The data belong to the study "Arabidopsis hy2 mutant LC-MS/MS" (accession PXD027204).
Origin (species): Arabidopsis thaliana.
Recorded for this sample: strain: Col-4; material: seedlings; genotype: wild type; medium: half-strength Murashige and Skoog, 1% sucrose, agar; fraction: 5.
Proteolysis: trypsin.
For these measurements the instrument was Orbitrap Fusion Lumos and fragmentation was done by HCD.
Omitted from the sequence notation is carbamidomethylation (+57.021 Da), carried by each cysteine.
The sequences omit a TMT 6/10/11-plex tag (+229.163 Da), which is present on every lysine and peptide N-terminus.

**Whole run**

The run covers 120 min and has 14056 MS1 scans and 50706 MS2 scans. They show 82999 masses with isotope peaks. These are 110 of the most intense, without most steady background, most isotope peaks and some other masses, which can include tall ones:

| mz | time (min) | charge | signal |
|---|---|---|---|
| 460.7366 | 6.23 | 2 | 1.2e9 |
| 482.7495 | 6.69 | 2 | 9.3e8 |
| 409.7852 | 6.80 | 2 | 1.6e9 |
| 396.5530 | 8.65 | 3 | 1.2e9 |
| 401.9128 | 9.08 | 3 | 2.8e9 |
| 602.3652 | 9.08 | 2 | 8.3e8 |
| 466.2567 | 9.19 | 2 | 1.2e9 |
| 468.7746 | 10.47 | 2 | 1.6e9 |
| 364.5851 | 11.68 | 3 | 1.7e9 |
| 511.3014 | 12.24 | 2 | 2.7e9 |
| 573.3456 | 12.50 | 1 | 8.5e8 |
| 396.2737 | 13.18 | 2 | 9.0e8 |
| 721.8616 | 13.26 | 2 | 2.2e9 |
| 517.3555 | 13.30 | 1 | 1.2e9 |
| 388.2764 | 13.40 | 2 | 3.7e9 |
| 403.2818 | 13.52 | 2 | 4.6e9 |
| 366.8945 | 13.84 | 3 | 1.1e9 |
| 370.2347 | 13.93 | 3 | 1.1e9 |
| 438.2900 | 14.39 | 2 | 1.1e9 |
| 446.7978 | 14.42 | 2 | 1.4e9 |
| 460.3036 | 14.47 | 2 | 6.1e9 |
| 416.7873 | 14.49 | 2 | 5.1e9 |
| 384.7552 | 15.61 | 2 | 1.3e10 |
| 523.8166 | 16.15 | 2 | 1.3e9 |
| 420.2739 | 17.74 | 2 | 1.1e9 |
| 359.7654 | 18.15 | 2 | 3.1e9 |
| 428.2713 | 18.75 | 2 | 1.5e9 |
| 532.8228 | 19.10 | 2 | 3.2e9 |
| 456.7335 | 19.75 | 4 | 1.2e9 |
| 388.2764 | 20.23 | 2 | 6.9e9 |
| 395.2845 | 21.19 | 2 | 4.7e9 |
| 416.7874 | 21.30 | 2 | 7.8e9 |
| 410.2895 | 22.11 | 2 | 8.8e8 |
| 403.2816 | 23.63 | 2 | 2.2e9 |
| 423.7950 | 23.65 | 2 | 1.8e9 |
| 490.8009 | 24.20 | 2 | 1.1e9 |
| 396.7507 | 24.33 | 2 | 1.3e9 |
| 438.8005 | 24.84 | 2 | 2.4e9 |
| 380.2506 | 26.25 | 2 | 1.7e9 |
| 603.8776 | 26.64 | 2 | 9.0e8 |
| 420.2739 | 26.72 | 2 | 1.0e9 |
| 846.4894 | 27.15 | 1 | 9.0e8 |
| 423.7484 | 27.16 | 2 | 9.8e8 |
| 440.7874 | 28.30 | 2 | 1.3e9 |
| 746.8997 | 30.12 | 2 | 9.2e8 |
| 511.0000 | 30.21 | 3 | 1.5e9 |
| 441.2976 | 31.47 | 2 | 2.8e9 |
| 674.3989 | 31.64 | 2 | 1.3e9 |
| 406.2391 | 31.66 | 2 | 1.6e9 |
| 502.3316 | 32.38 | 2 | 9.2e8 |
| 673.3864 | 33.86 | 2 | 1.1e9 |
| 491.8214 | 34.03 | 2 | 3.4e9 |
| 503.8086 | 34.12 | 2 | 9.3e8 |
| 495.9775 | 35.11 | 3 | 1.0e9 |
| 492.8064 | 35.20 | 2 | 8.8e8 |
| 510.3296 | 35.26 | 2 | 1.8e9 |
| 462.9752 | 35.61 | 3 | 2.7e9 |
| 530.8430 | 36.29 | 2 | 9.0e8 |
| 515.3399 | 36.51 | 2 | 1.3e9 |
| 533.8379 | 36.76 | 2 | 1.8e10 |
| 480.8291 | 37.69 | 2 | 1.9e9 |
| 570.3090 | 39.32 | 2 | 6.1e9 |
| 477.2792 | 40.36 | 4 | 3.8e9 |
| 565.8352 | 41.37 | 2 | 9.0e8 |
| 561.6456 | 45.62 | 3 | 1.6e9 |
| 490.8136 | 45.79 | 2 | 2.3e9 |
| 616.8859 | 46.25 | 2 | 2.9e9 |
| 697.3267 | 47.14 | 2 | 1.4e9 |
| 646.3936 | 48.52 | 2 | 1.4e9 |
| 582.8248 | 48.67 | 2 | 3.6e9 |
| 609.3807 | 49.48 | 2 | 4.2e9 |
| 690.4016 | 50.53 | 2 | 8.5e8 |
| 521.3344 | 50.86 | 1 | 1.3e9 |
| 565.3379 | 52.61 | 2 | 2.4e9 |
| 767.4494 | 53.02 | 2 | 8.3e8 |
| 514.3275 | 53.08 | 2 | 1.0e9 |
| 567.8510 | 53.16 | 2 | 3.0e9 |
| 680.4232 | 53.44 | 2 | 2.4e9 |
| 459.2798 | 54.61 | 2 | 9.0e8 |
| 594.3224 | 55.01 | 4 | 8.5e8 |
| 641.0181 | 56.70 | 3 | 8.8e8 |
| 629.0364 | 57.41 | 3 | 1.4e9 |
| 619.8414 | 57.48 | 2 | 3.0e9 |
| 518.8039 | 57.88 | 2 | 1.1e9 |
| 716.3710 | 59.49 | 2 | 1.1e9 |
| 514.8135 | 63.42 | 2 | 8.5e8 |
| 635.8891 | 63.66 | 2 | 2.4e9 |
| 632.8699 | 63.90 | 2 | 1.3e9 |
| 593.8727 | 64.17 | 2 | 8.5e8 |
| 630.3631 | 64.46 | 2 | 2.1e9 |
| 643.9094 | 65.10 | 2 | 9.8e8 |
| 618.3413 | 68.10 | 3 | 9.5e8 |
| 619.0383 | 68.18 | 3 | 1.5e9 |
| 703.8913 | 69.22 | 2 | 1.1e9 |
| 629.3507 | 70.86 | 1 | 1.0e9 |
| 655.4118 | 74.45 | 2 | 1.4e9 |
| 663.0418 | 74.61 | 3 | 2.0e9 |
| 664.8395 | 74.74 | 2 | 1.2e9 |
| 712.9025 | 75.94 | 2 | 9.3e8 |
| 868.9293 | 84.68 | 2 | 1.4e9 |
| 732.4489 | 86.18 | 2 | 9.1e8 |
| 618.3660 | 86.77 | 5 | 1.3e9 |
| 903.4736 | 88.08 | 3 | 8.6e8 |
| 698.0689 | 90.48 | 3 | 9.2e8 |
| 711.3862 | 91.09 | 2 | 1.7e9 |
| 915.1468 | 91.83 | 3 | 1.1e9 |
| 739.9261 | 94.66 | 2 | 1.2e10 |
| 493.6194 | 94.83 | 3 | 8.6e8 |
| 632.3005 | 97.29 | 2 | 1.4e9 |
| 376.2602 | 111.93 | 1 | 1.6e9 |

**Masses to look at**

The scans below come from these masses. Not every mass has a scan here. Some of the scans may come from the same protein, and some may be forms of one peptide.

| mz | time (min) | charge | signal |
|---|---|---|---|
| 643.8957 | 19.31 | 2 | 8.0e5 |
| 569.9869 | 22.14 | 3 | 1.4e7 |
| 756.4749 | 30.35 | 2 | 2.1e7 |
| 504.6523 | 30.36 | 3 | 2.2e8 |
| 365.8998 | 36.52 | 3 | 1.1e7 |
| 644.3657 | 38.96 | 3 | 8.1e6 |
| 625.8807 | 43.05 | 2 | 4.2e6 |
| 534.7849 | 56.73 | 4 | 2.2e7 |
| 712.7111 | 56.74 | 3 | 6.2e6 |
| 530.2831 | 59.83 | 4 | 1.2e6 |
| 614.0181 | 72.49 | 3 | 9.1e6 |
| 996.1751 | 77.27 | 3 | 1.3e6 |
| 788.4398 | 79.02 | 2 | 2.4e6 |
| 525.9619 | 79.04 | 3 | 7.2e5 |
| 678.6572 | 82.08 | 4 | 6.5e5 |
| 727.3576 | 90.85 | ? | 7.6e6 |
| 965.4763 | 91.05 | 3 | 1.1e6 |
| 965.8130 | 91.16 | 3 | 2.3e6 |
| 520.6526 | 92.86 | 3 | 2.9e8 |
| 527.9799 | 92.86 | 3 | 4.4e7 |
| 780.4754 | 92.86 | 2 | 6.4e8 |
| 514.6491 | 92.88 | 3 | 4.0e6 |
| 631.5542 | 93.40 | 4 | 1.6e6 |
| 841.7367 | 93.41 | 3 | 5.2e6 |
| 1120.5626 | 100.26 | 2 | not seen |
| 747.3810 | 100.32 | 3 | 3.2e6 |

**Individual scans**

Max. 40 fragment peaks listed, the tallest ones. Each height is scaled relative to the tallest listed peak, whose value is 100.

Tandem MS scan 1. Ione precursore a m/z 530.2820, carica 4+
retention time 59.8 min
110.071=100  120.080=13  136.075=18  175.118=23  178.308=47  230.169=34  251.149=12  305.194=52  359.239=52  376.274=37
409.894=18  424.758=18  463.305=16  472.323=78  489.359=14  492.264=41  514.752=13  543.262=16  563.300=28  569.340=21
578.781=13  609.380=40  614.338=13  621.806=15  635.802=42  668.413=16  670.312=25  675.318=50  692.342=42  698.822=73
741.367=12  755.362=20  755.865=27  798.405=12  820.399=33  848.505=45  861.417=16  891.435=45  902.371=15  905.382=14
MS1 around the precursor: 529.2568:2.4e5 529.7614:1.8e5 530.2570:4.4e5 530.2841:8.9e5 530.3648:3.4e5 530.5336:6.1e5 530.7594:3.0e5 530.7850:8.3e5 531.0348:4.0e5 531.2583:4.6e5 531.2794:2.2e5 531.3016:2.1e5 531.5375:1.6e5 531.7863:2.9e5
Annotated peaks:
Imm-H: 110.071
Imm-F: 120.080
y1: 175.118
cleaved tag: 230.169
IH internal: 251.149
y5++: 305.194
y3: 359.239
y12+++: 409.894
y8++: 424.758
y4: 472.323
b2: 492.264
b7++: 514.752
b8++: 543.262
b3: 563.300
b9++: 578.781
y5: 609.380
y12++: 614.338
b10++: 635.802
b11++: 670.312
b4: 692.342
b12++: 698.822
b13++: 755.362
b13++ isotope: 755.865
b5: 820.399
y8: 848.505
b6: 891.435
Match: FDAEQAHGANS[-18.0106]GIHIALR
Chance of being right: 0.90

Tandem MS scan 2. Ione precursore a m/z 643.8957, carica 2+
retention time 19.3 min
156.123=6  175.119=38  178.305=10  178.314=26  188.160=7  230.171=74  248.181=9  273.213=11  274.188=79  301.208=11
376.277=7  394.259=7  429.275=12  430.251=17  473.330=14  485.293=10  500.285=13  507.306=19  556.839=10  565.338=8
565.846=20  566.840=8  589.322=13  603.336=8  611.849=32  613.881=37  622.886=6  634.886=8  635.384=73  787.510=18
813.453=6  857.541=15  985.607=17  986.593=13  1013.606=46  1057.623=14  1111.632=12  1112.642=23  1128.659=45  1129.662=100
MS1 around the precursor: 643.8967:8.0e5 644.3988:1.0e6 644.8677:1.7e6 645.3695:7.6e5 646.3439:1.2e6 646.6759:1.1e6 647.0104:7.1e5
Annotated peaks:
y1: 175.119
cleaved tag: 230.171
a1: 273.213
y2: 274.188
b1: 301.208
y5++: 429.275
b2: 430.251
y4: 500.285
b5++: 507.306
b6++: 556.839
parent-H2O++: 634.886
parent-NH3++: 635.384
b3: 787.510
y5: 857.541
a5: 985.607
y6: 986.593
b5: 1013.606
Match: AEKPEVR
Chance of being right: 0.95

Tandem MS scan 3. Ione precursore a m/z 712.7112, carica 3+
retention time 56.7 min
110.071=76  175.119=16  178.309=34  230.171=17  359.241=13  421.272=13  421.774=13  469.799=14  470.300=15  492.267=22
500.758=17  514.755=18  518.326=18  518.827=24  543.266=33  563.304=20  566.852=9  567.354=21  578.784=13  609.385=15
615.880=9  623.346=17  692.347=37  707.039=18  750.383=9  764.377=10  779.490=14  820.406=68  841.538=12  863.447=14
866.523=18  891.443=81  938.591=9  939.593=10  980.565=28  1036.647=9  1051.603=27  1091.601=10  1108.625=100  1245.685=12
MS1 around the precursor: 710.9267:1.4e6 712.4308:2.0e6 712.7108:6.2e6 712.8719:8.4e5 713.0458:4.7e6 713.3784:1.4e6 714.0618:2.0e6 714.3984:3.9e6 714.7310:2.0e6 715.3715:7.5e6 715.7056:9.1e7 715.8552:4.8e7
Relative to scan 1, the neutral mass is about 18.01 Da heavier. Shared peaks include that scan's b5, b6, b7++, b8++, b9++, y1, y3 and y5. Shifted by that mass, divided by the ion's charge: that scan's b13++ to 764.377, y8 to 866.523, y12++ to 623.346.
Annotated peaks:
Imm-H: 110.071
y1: 175.119
cleaved tag: 230.171
y3: 359.241
b2: 492.267
b7++: 514.755
b8++: 543.266
b3: 563.304
b9++: 578.784
y5: 609.385
y12++: 623.346
b4: 692.347
parent-NH3+++: 707.039
b13++: 764.377
y7: 779.490
b5: 820.406
a6: 863.447
y8: 866.523
b6: 891.443
y9: 980.565
y10: 1051.603
y11-NH3: 1091.601
y11: 1108.625
y12: 1245.685
Match: FDAEQAHGANSGIHIALR
Chance of being right: 0.99

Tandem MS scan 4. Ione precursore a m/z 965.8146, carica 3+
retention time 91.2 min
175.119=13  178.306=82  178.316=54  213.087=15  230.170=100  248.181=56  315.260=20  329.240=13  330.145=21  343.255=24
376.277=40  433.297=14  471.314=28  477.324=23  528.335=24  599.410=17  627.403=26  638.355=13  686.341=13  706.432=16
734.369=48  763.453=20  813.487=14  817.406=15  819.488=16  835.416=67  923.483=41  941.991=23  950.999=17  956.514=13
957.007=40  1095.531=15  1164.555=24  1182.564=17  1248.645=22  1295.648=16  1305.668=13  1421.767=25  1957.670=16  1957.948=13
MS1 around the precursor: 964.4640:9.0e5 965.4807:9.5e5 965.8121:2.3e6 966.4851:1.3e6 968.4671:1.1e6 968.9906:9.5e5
Annotated peaks:
cleaved tag: 230.170
y1: 376.277
y2: 477.324
y4: 706.432
b5: 734.369
y5: 763.453
b6-H2O: 817.406
b6: 835.416
y6: 923.483
b8: 1095.531
b9-H2O: 1164.555
b9: 1182.564
y9: 1248.645
b10: 1295.648
y10: 1305.668
Match: QFGGDTPYSLM[+15.9949]FGPDICGTQTK as its M+1 isotope
Chance of being right: 0.99

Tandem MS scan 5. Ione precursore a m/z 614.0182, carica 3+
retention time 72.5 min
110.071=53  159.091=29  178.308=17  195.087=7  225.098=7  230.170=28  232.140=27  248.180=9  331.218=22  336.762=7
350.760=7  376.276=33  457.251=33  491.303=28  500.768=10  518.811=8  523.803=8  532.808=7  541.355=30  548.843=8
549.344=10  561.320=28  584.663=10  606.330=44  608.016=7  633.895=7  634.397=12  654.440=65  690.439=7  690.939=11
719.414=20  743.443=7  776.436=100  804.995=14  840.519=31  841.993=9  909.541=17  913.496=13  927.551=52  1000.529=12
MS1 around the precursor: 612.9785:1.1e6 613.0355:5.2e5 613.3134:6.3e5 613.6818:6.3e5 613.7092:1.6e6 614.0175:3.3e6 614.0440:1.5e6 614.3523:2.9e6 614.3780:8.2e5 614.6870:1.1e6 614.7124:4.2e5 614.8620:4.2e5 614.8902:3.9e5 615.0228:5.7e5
Annotated peaks:
Imm-H: 110.071
Imm-W: 159.091
HG internal: 195.087
SH internal: 225.098
cleaved tag: 230.170
b1: 331.218
y1: 376.276
y6++: 457.251
y2: 491.303
y7++: 500.768
b7-H2O++: 523.803
b7++: 532.808
b3: 541.355
b8++: 561.320
y3: 606.330
parent-H2O+++: 608.016
b4: 654.440
y4: 719.414
y5: 776.436
b5: 840.519
b6-H2O: 909.541
y6: 913.496
b6: 927.551
y7: 1000.529
Match: TPILWSHGIDDK
Chance of being right: 0.99

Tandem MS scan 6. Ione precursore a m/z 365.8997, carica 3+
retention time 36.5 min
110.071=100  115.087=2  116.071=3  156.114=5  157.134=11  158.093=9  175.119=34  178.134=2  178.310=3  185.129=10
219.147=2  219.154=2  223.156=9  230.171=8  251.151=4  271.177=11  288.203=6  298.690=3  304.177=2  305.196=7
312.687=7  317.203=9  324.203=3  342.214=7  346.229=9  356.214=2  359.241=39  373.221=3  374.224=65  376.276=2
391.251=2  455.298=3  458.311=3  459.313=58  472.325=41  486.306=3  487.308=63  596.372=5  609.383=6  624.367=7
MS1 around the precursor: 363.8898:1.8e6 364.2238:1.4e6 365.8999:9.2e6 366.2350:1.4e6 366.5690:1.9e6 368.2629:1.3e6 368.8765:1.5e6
Against scan 3, the neutral mass is about 1040.43 Da lighter. Recurring here: scan 3's y1, y3 and y5.
Annotated peaks:
Imm-H: 110.071
IA-CO internal: 157.134
y1-NH3: 158.093
y1: 175.119
IA internal: 185.129
IH-CO internal: 223.156
cleaved tag: 230.171
IH internal: 251.151
y2-NH3: 271.177
y2: 288.203
y5++: 305.196
b4++: 312.687
b1: 317.203
y3-NH3: 342.214
a2: 346.229
b2-H2O: 356.214
y3: 359.241
b2: 374.224
y4-NH3: 455.298
a3: 459.313
y4: 472.325
b3: 487.308
a4: 596.372
y5: 609.383
b4: 624.367
Match: SGIHIALR
Chance of being right: 0.99

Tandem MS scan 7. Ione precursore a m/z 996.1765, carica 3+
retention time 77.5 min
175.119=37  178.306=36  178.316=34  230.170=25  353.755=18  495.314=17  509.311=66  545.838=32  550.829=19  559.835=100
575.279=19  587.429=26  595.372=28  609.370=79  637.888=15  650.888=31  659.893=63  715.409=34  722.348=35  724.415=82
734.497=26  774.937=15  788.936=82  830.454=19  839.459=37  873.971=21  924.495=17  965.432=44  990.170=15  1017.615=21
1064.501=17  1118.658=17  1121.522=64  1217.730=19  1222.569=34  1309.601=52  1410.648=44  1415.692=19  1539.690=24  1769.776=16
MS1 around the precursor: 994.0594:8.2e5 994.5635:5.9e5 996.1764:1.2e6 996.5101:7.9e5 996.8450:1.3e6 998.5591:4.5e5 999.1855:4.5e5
Annotated peaks:
y1: 175.119
cleaved tag: 230.170
b5++: 509.311
b6-H2O++: 550.829
b6++: 559.835
y5: 575.279
b1: 587.429
b7++: 609.370
b8-H2O++: 650.888
b8++: 659.893
b9-H2O++: 715.409
y6: 722.348
b9++: 724.415
b2: 734.497
b10++: 788.936
b11-H2O++: 830.454
b11++: 839.459
b12-H2O++: 873.971
b13-H2O++: 924.495
y8: 965.432
parent-H2O+++: 990.170
b5: 1017.615
y9: 1064.501
b6: 1118.658
y10: 1121.522
b7: 1217.730
y11: 1222.569
y12: 1309.601
y13: 1410.648
y14: 1539.690
y16: 1769.776
Match: KFPGETVTEETSTGVNEFGVEDR
Chance of being right: 0.99

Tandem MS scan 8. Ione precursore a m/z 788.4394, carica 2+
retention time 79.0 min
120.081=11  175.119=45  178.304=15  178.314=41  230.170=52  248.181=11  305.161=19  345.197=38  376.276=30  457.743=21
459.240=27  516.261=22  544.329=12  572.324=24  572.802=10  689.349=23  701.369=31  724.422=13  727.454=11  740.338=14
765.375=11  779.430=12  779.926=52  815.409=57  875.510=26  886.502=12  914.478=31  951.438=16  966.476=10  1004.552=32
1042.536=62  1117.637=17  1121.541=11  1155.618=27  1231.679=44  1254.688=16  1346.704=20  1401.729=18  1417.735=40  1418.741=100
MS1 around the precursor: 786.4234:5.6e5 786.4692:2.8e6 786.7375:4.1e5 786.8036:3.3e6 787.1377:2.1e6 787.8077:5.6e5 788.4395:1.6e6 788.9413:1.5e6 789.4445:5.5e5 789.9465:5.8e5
Annotated peaks:
Imm-F: 120.081
y1: 175.119
cleaved tag: 230.170
y2-NH3: 305.161
b1: 345.197
b2: 459.240
a3: 544.329
b3: 572.324
b4: 701.369
parent-H2O++: 779.430
parent-NH3++: 779.926
b5: 815.409
y7: 875.510
b6: 914.478
y8: 1004.552
b7: 1042.536
y9: 1117.637
b8: 1155.618
y10: 1231.679
b9: 1254.688
Match: DNIENVQIVFR
Chance of being right: 0.99

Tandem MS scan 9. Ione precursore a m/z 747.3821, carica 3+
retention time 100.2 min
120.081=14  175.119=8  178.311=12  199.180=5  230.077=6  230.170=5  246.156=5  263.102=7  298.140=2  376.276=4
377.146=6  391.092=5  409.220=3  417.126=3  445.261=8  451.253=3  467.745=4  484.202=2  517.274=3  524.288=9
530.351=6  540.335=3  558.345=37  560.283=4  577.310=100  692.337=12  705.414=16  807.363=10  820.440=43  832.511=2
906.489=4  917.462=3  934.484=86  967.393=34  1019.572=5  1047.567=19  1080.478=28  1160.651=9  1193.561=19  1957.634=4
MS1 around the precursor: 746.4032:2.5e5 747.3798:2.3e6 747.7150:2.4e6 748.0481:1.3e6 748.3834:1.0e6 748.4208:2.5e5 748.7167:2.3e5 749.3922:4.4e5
Annotated peaks:
Imm-F: 120.081
y1: 175.119
DN internal: 230.077
cleaved tag: 230.170
y2: 246.156
FD internal: 263.102
FDN internal: 377.146
CDD internal: 391.092
y3: 409.220
b3: 445.261
y8++: 484.202
a4: 530.351
b4-H2O: 540.335
b4: 558.345
y5-NH3: 560.283
y5: 577.310
y6: 692.337
b5: 705.414
y7: 807.363
b6: 820.440
a7: 906.489
b7-NH3: 917.462
b7: 934.484
y8: 967.393
a8: 1019.572
b8: 1047.567
y9: 1080.478
b9: 1160.651
y10: 1193.561
Match: AGSIFDNILICDDPAYAR
Chance of being right: 0.99

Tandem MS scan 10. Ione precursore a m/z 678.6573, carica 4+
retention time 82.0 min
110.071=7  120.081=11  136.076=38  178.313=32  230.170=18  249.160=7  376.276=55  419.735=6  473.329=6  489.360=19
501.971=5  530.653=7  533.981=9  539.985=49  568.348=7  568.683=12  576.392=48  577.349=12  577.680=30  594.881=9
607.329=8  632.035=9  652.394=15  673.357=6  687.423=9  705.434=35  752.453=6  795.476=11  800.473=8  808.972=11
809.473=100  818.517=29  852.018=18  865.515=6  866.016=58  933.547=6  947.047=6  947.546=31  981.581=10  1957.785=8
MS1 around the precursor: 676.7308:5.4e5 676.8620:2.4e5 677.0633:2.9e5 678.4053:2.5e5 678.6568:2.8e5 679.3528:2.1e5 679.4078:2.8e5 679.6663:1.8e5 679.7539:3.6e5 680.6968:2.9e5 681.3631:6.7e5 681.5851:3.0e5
Annotated peaks:
Imm-Y: 136.076
cleaved tag: 230.170
y1: 376.276
y2: 489.360
b7+++: 501.971
b8+++: 539.985
y3: 576.392
b9+++: 577.680
b4++: 594.881
b10+++: 632.035
b5++: 652.394
y4-H2O: 687.423
y4: 705.434
b7++: 752.453
b8-H2O++: 800.473
b8++: 809.473
y5: 818.517
b9++: 866.016
b10++: 947.546
y6: 981.581
Match: KKEDDISNIYLESLK
Chance of being right: 0.99

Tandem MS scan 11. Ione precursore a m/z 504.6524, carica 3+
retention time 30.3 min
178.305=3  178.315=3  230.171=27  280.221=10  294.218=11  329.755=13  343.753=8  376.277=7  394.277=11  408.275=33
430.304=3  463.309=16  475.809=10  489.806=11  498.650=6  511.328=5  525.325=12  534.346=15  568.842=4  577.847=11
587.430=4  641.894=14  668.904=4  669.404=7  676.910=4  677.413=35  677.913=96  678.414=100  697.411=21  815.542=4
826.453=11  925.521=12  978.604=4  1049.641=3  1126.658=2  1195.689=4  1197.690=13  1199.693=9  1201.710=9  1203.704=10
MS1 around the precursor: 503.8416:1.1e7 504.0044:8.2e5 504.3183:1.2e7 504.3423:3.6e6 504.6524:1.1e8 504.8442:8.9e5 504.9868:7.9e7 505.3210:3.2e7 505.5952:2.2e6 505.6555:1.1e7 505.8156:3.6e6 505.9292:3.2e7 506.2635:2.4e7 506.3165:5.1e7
Annotated peaks:
cleaved tag: 230.171
b1++: 294.218
b2++: 343.753
y1: 376.277
b3++: 408.275
y2: 463.309
b4++: 489.806
parent-H2O+++: 498.650
b5++: 525.325
y3: 534.346
b6++: 568.842
b1: 587.430
y4: 697.411
b3: 815.542
y5: 826.453
y6: 925.521
b4: 978.604
b5: 1049.641
Match: KVEYASK
Chance of being right: 0.99

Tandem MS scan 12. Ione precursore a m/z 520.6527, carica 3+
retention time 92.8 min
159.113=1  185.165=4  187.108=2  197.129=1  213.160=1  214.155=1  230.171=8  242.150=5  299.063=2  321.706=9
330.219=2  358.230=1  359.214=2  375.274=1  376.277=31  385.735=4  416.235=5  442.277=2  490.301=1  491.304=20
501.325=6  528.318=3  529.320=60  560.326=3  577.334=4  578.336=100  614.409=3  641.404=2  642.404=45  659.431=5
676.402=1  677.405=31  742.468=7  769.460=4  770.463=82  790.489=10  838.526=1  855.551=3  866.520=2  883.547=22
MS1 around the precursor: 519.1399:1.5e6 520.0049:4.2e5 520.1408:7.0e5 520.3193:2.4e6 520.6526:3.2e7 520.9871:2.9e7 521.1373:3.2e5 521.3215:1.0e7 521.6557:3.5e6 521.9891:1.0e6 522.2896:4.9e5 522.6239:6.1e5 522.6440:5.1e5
Annotated peaks:
VS-CO internal: 159.113
LV-CO internal: 185.165
VS internal: 187.108
LV internal: 213.160
LQ-CO internal: 214.155
cleaved tag: 230.171
LQ internal: 242.150
b1: 359.214
y1: 376.277
b2: 416.235
y2: 491.304
a3: 501.325
b3: 529.320
y3-H2O: 560.326
y3: 578.336
a4: 614.409
b4: 642.404
y4: 677.405
a5: 742.468
b5: 770.463
y5: 790.489
a6: 855.551
b6-NH3: 866.520
b6: 883.547
Match: EGLLQLVSDK
Chance of being right: 0.99

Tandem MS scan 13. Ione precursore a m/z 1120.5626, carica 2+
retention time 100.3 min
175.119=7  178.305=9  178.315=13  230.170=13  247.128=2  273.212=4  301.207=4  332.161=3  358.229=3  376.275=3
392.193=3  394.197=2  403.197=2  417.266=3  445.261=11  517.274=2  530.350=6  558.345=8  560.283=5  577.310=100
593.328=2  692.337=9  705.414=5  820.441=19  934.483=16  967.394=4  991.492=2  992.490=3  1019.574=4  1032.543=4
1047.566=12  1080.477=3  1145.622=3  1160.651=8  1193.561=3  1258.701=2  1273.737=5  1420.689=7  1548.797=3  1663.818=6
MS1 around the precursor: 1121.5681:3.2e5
The same neutral mass as scan 9, in a different charge state and at about the same time. Recurring here: that scan's b8, b9, y1, y5, y6, y8, y9 and y10.
Annotated peaks:
y1: 175.119
cleaved tag: 230.170
a1: 273.212
b1: 301.207
PAY internal: 332.161
b2: 358.229
y3-NH3: 392.193
PAYA internal: 403.197
a3: 417.266
b3: 445.261
a4: 530.350
b4: 558.345
y5-NH3: 560.283
y5: 577.310
y6: 692.337
b5: 705.414
b6: 820.441
b7: 934.483
y8: 967.394
a8: 1019.574
b8: 1047.566
y9: 1080.477
b9: 1160.651
y10: 1193.561
b10: 1273.737
y12: 1420.689
b12: 1548.797
b13: 1663.818
Match: AGSIFDNILICDDPAYAR
Chance of being right: 0.99

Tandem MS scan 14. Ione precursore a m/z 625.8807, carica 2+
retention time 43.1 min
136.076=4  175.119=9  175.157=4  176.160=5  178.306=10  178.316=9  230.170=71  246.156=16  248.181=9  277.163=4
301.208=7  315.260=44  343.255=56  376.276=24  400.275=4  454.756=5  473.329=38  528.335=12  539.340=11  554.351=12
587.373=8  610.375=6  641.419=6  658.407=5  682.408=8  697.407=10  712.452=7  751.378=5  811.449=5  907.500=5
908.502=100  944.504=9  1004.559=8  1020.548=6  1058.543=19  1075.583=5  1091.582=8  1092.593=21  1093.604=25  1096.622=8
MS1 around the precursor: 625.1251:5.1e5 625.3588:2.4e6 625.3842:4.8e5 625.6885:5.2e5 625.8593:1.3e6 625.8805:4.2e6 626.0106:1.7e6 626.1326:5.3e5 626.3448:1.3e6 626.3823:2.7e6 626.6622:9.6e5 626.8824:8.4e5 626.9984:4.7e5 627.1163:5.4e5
Annotated peaks:
Imm-Y: 136.076
cleaved tag: 230.170
a1: 315.260
b1: 343.255
y1: 376.276
y6++: 454.756
y2: 539.340
b3: 554.351
y3: 610.375
y4: 697.407
y5: 811.449
y6: 908.502
Match: IPNSAYK
Chance of being right: 0.99
Probably mixed in: AVQIAYEAR [z=2] - y1 175.119, y2 246.156, b2 400.275, b3 528.335, b4 641.419, b5 712.452, b7 1004.559

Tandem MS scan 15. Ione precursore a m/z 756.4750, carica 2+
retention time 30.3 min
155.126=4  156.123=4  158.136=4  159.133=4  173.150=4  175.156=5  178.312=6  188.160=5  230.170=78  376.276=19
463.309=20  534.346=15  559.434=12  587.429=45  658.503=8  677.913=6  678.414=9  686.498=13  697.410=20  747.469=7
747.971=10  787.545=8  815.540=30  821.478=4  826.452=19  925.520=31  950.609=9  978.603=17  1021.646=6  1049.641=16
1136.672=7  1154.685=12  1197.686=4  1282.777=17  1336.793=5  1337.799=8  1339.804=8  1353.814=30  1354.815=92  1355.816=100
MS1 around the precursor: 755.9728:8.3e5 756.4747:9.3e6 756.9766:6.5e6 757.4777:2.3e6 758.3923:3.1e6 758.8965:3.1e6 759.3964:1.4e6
Same neutral mass as scan 11, in a different charge state and at about the same time. Recurring here: that scan's b4, b5, y1, y2, y3, y4, y5 and y6.
Annotated peaks:
cleaved tag: 230.170
y1: 376.276
y2: 463.309
y3: 534.346
a1: 559.434
b1: 587.429
a2: 658.503
b2: 686.498
y4: 697.410
parent-H2O++: 747.469
parent-H2O++ isotope: 747.971
a3: 787.545
b3: 815.540
y5: 826.452
y6: 925.520
a4: 950.609
b4: 978.603
a5: 1021.646
b5: 1049.641
b6: 1136.672
Match: KVEYASK
Chance of being right: 0.99

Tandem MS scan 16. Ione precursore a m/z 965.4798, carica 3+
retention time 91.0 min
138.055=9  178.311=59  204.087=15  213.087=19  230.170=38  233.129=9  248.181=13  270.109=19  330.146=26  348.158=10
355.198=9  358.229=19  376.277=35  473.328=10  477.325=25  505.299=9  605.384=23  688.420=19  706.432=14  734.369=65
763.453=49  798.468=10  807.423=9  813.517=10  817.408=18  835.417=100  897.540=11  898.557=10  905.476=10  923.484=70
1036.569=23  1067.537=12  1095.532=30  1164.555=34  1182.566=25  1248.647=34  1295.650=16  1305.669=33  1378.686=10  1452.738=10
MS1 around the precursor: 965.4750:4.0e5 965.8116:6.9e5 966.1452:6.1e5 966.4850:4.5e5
Annotated peaks:
PD internal: 213.087
cleaved tag: 230.170
GPD internal: 270.109
PYS-H2O internal: 330.146
PYS internal: 348.158
b1: 358.229
y1: 376.277
y2: 477.325
b2: 505.299
y3: 605.384
y4-H2O: 688.420
y4: 706.432
b5: 734.369
y5: 763.453
a6: 807.423
b6-H2O: 817.408
b6: 835.417
y6-H2O: 905.476
y6: 923.484
y7: 1036.569
a8: 1067.537
b8: 1095.532
b9-H2O: 1164.555
b9: 1182.566
y9: 1248.647
b10: 1295.650
y10: 1305.669
b11-CH4SO: 1378.686
y11: 1452.738
Match: QFGGDTPYSLM[+15.9949]FGPDICGTQTK
Chance of being right: 0.99

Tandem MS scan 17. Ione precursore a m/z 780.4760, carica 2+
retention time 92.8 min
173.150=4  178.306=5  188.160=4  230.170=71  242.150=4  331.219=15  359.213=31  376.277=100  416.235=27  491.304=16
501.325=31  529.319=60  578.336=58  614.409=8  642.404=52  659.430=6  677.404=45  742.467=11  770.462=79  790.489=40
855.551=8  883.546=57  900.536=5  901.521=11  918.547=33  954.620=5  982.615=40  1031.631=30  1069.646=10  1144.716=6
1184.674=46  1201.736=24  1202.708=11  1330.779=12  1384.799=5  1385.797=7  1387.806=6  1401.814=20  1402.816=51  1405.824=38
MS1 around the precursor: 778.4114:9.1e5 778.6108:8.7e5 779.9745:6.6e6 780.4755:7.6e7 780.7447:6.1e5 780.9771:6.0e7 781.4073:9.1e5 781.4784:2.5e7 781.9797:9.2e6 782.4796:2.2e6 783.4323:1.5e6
The same neutral mass as scan 12, at another charge and at about the same time. The peaks in common include scan 12's b4, b5, b6, y1, y2, y3, y4 and y5.
Annotated peaks:
cleaved tag: 230.170
LQ internal: 242.150
a1: 331.219
b1: 359.213
y1: 376.277
b2: 416.235
y2: 491.304
a3: 501.325
b3: 529.319
y3: 578.336
a4: 614.409
b4: 642.404
y4: 677.404
a5: 742.467
b5: 770.462
y5: 790.489
a6: 855.551
b6: 883.546
y6-H2O: 900.536
y6-NH3: 901.521
y6: 918.547
a7: 954.620
b7: 982.615
y7: 1031.631
b8: 1069.646
y8: 1144.716
b9: 1184.674
y9: 1201.736
Match: EGLLQLVSDK
Chance of being right: 0.99

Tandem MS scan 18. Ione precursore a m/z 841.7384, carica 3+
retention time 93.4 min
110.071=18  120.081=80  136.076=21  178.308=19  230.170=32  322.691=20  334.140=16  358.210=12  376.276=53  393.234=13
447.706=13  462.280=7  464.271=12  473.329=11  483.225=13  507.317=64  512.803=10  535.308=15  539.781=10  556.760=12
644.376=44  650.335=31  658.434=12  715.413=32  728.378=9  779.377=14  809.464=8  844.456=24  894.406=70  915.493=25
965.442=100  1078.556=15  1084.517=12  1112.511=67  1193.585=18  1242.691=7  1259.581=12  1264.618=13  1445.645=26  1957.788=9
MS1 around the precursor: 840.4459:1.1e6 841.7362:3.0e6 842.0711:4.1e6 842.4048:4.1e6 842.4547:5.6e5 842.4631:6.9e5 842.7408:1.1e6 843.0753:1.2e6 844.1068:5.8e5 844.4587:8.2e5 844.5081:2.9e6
Annotated peaks:
Imm-H: 110.071
Imm-F: 120.081
Imm-Y: 136.076
cleaved tag: 230.170
y3++: 322.691
DAF internal: 334.140
y4++: 358.210
y1: 376.276
b1: 393.234
b2: 464.271
y2: 507.317
b3: 535.308
y7++: 539.781
y3: 644.376
b4: 650.335
y4: 715.413
b5: 779.377
y5: 844.456
b6: 894.406
y6: 915.493
b7: 965.442
y7: 1078.556
a8: 1084.517
b8: 1112.511
y8: 1193.585
b9: 1259.581
y9: 1264.618
b11: 1445.645
Match: YAADEDAFFADYAEAHMK
Chance of being right: 0.99

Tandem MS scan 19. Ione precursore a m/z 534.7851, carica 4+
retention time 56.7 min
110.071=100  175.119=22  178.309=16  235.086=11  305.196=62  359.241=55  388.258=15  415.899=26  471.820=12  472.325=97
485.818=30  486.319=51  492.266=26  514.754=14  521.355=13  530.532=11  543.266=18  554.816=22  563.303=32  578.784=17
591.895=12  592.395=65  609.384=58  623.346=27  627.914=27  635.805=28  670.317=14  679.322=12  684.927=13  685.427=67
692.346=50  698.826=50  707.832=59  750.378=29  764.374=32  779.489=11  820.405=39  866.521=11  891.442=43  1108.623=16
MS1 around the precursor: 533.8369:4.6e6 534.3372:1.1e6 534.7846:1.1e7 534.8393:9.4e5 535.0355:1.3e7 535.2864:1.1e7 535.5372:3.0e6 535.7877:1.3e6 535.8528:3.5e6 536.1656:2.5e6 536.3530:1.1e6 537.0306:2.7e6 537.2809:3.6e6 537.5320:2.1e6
The same neutral mass as scan 3, at another charge and at about the same time. The peaks in common include that scan's b13++, y1, y3, y5, y7, y8, y11 and y12++.
Annotated peaks:
Imm-H: 110.071
y1: 175.119
y5++: 305.196
y3: 359.241
y12+++: 415.899
y4: 472.325
b2: 492.266
b7++: 514.754
parent-NH3++++: 530.532
b8++: 543.266
y11++: 554.816
b3: 563.303
b9++: 578.784
y5: 609.384
y12++: 623.346
b10++: 635.805
b11-H2O++: 670.317
b11++: 679.322
b4: 692.346
b12-H2O++: 698.826
b12++: 707.832
b13++: 764.374
y7: 779.489
b5: 820.405
y8: 866.521
b6: 891.442
y11: 1108.623
Match: FDAEQAHGANSGIHIALR
Chance of being right: 0.99

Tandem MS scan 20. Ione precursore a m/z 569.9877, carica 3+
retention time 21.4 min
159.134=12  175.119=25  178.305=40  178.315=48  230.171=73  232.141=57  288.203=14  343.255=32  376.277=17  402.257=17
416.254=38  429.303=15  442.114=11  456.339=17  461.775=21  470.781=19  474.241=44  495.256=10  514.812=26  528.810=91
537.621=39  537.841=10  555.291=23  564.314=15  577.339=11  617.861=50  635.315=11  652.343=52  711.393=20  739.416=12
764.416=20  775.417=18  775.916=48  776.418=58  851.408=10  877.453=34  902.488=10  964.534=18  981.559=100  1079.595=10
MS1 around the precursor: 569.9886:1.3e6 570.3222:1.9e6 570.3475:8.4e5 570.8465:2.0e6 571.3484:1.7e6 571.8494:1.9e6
Annotated peaks:
y1: 175.119
cleaved tag: 230.171
y2: 232.141
b3++: 416.254
b2: 474.241
b5++: 528.810
y5: 555.291
parent-NH3+++: 564.314
b6++: 577.339
y9++: 617.861
y6-NH3: 635.315
y6: 652.343
y8: 877.453
Match: EDKPQPPPEGR
Chance of being right: 0.99

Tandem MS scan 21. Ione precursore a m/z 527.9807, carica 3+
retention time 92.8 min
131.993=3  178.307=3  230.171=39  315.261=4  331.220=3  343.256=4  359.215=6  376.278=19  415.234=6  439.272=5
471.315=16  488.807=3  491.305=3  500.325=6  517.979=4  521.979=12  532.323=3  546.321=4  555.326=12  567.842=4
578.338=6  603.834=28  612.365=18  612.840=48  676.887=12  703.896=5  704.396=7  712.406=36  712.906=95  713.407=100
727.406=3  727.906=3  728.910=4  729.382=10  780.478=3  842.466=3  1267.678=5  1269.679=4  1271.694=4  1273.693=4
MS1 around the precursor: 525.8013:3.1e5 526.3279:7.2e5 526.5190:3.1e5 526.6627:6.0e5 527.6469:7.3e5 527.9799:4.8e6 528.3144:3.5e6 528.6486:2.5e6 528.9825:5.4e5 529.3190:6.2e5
Annotated peaks: -
Match: unassigned

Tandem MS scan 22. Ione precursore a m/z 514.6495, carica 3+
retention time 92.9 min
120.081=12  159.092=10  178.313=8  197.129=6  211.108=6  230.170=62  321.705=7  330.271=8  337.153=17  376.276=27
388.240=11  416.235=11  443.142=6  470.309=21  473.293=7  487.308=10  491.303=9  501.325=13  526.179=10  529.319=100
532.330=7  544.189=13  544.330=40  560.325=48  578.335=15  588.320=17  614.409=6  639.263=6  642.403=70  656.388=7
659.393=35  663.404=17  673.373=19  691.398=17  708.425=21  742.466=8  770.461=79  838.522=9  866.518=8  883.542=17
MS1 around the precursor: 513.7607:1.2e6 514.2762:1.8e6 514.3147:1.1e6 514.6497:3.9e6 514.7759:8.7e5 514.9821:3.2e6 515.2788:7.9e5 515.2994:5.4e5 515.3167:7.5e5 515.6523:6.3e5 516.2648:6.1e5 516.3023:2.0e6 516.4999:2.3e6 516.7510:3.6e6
Relative to scan 12, the neutral mass is about 18.01 Da lighter. The peaks in common include that scan's b2, b3, b4, b5, b6, y1 and y2. Shifted by that mass: that scan's y3 to 560.325, y4 to 659.393.
Annotated peaks:
cleaved tag: 230.170
y1: 376.276
a2: 388.240
b2: 416.235
y2-H2O: 473.293
y2: 491.303
a3: 501.325
b3: 529.319
y3: 560.325
a4: 614.409
b4: 642.403
y4: 659.393
a5: 742.466
b5: 770.461
b6-NH3: 866.518
b6: 883.542
Match: EGLLQLVS[-18.0106]DK
Chance of being right: 0.60
Alternative assignments: EGLLQLVSD[-18.0106]K (prob. 0.30)

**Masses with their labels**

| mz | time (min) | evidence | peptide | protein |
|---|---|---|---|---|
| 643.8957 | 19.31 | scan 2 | AEKPEVR | RPL24A (or a close relative) |
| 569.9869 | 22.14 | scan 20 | EDKPQPPPEGR | APX1 |
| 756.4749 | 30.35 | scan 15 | KVEYASK | RPL24A |
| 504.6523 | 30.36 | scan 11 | KVEYASK | RPL24A |
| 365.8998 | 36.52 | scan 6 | SGIHIALR | APX1 |
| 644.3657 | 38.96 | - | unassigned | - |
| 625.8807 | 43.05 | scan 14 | IPNSAYK | CRT3 |
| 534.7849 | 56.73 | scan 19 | FDAEQAHGANSGIHIALR | APX1 |
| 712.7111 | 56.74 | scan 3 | FDAEQAHGANSGIHIALR | APX1 |
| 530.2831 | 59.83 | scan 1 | FDAEQAHGANS[-18.0106]GIHIALR | APX1 |
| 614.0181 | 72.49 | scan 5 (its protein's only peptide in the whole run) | TPILWSHGIDDK | At4g22300 (rests on one peptide) |
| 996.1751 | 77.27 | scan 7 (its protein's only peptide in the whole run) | KFPGETVTEETSTGVNEFGVEDR | CURT1D (rests on one peptide) |
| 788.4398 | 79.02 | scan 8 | DNIENVQIVFR | G6PD6 |
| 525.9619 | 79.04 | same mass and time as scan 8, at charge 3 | DNIENVQIVFR | G6PD6 |
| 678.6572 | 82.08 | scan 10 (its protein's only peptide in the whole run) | KKEDDISNIYLESLK | SCC3 (rests on one peptide) |
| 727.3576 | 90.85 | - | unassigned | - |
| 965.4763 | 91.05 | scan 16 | QFGGDTPYSLM[+15.9949]FGPDICGTQTK | CRT3 |
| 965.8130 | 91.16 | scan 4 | QFGGDTPYSLM[+15.9949]FGPDICGTQTK as its M+1 isotope | CRT3 |
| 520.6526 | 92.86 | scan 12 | EGLLQLVSDK | APX1 |
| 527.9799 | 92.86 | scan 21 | unassigned | - |
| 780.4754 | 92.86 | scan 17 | EGLLQLVSDK | APX1 |
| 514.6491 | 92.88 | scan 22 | EGLLQLVS[-18.0106]DK (site uncertain) | APX1 |
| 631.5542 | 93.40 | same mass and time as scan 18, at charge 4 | YAADEDAFFADYAEAHMK | APX1 |
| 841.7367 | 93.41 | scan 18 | YAADEDAFFADYAEAHMK | APX1 |
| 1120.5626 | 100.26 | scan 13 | AGSIFDNILICDDPAYAR | CRT3 |
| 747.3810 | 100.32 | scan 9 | AGSIFDNILICDDPAYAR | CRT3 |

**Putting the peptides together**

- Scans 1, 3, 6, 12, 17, 18, 19, 20 and 22: 5 peptides of L-ascorbate peroxidase 1, cytosolic (APX1, Q05431). These scans cover residues 62-79, 120-130, 200-209 and 224-241 of its 250 residues.
- Scans 2, 11 and 15: 2 peptides of Large ribosomal subunit protein eL24z (RPL24A, Q42347). These scans cover residues 98-104 and 130-136 of its 164 residues. 1 of the peptides could also come from a close relative.
- Scans 4, 9, 13, 14 and 16: 3 peptides of Calreticulin-3 (CRT3, O04153). These scans cover residues 130-151, 276-282 and 333-350 of its 424 residues.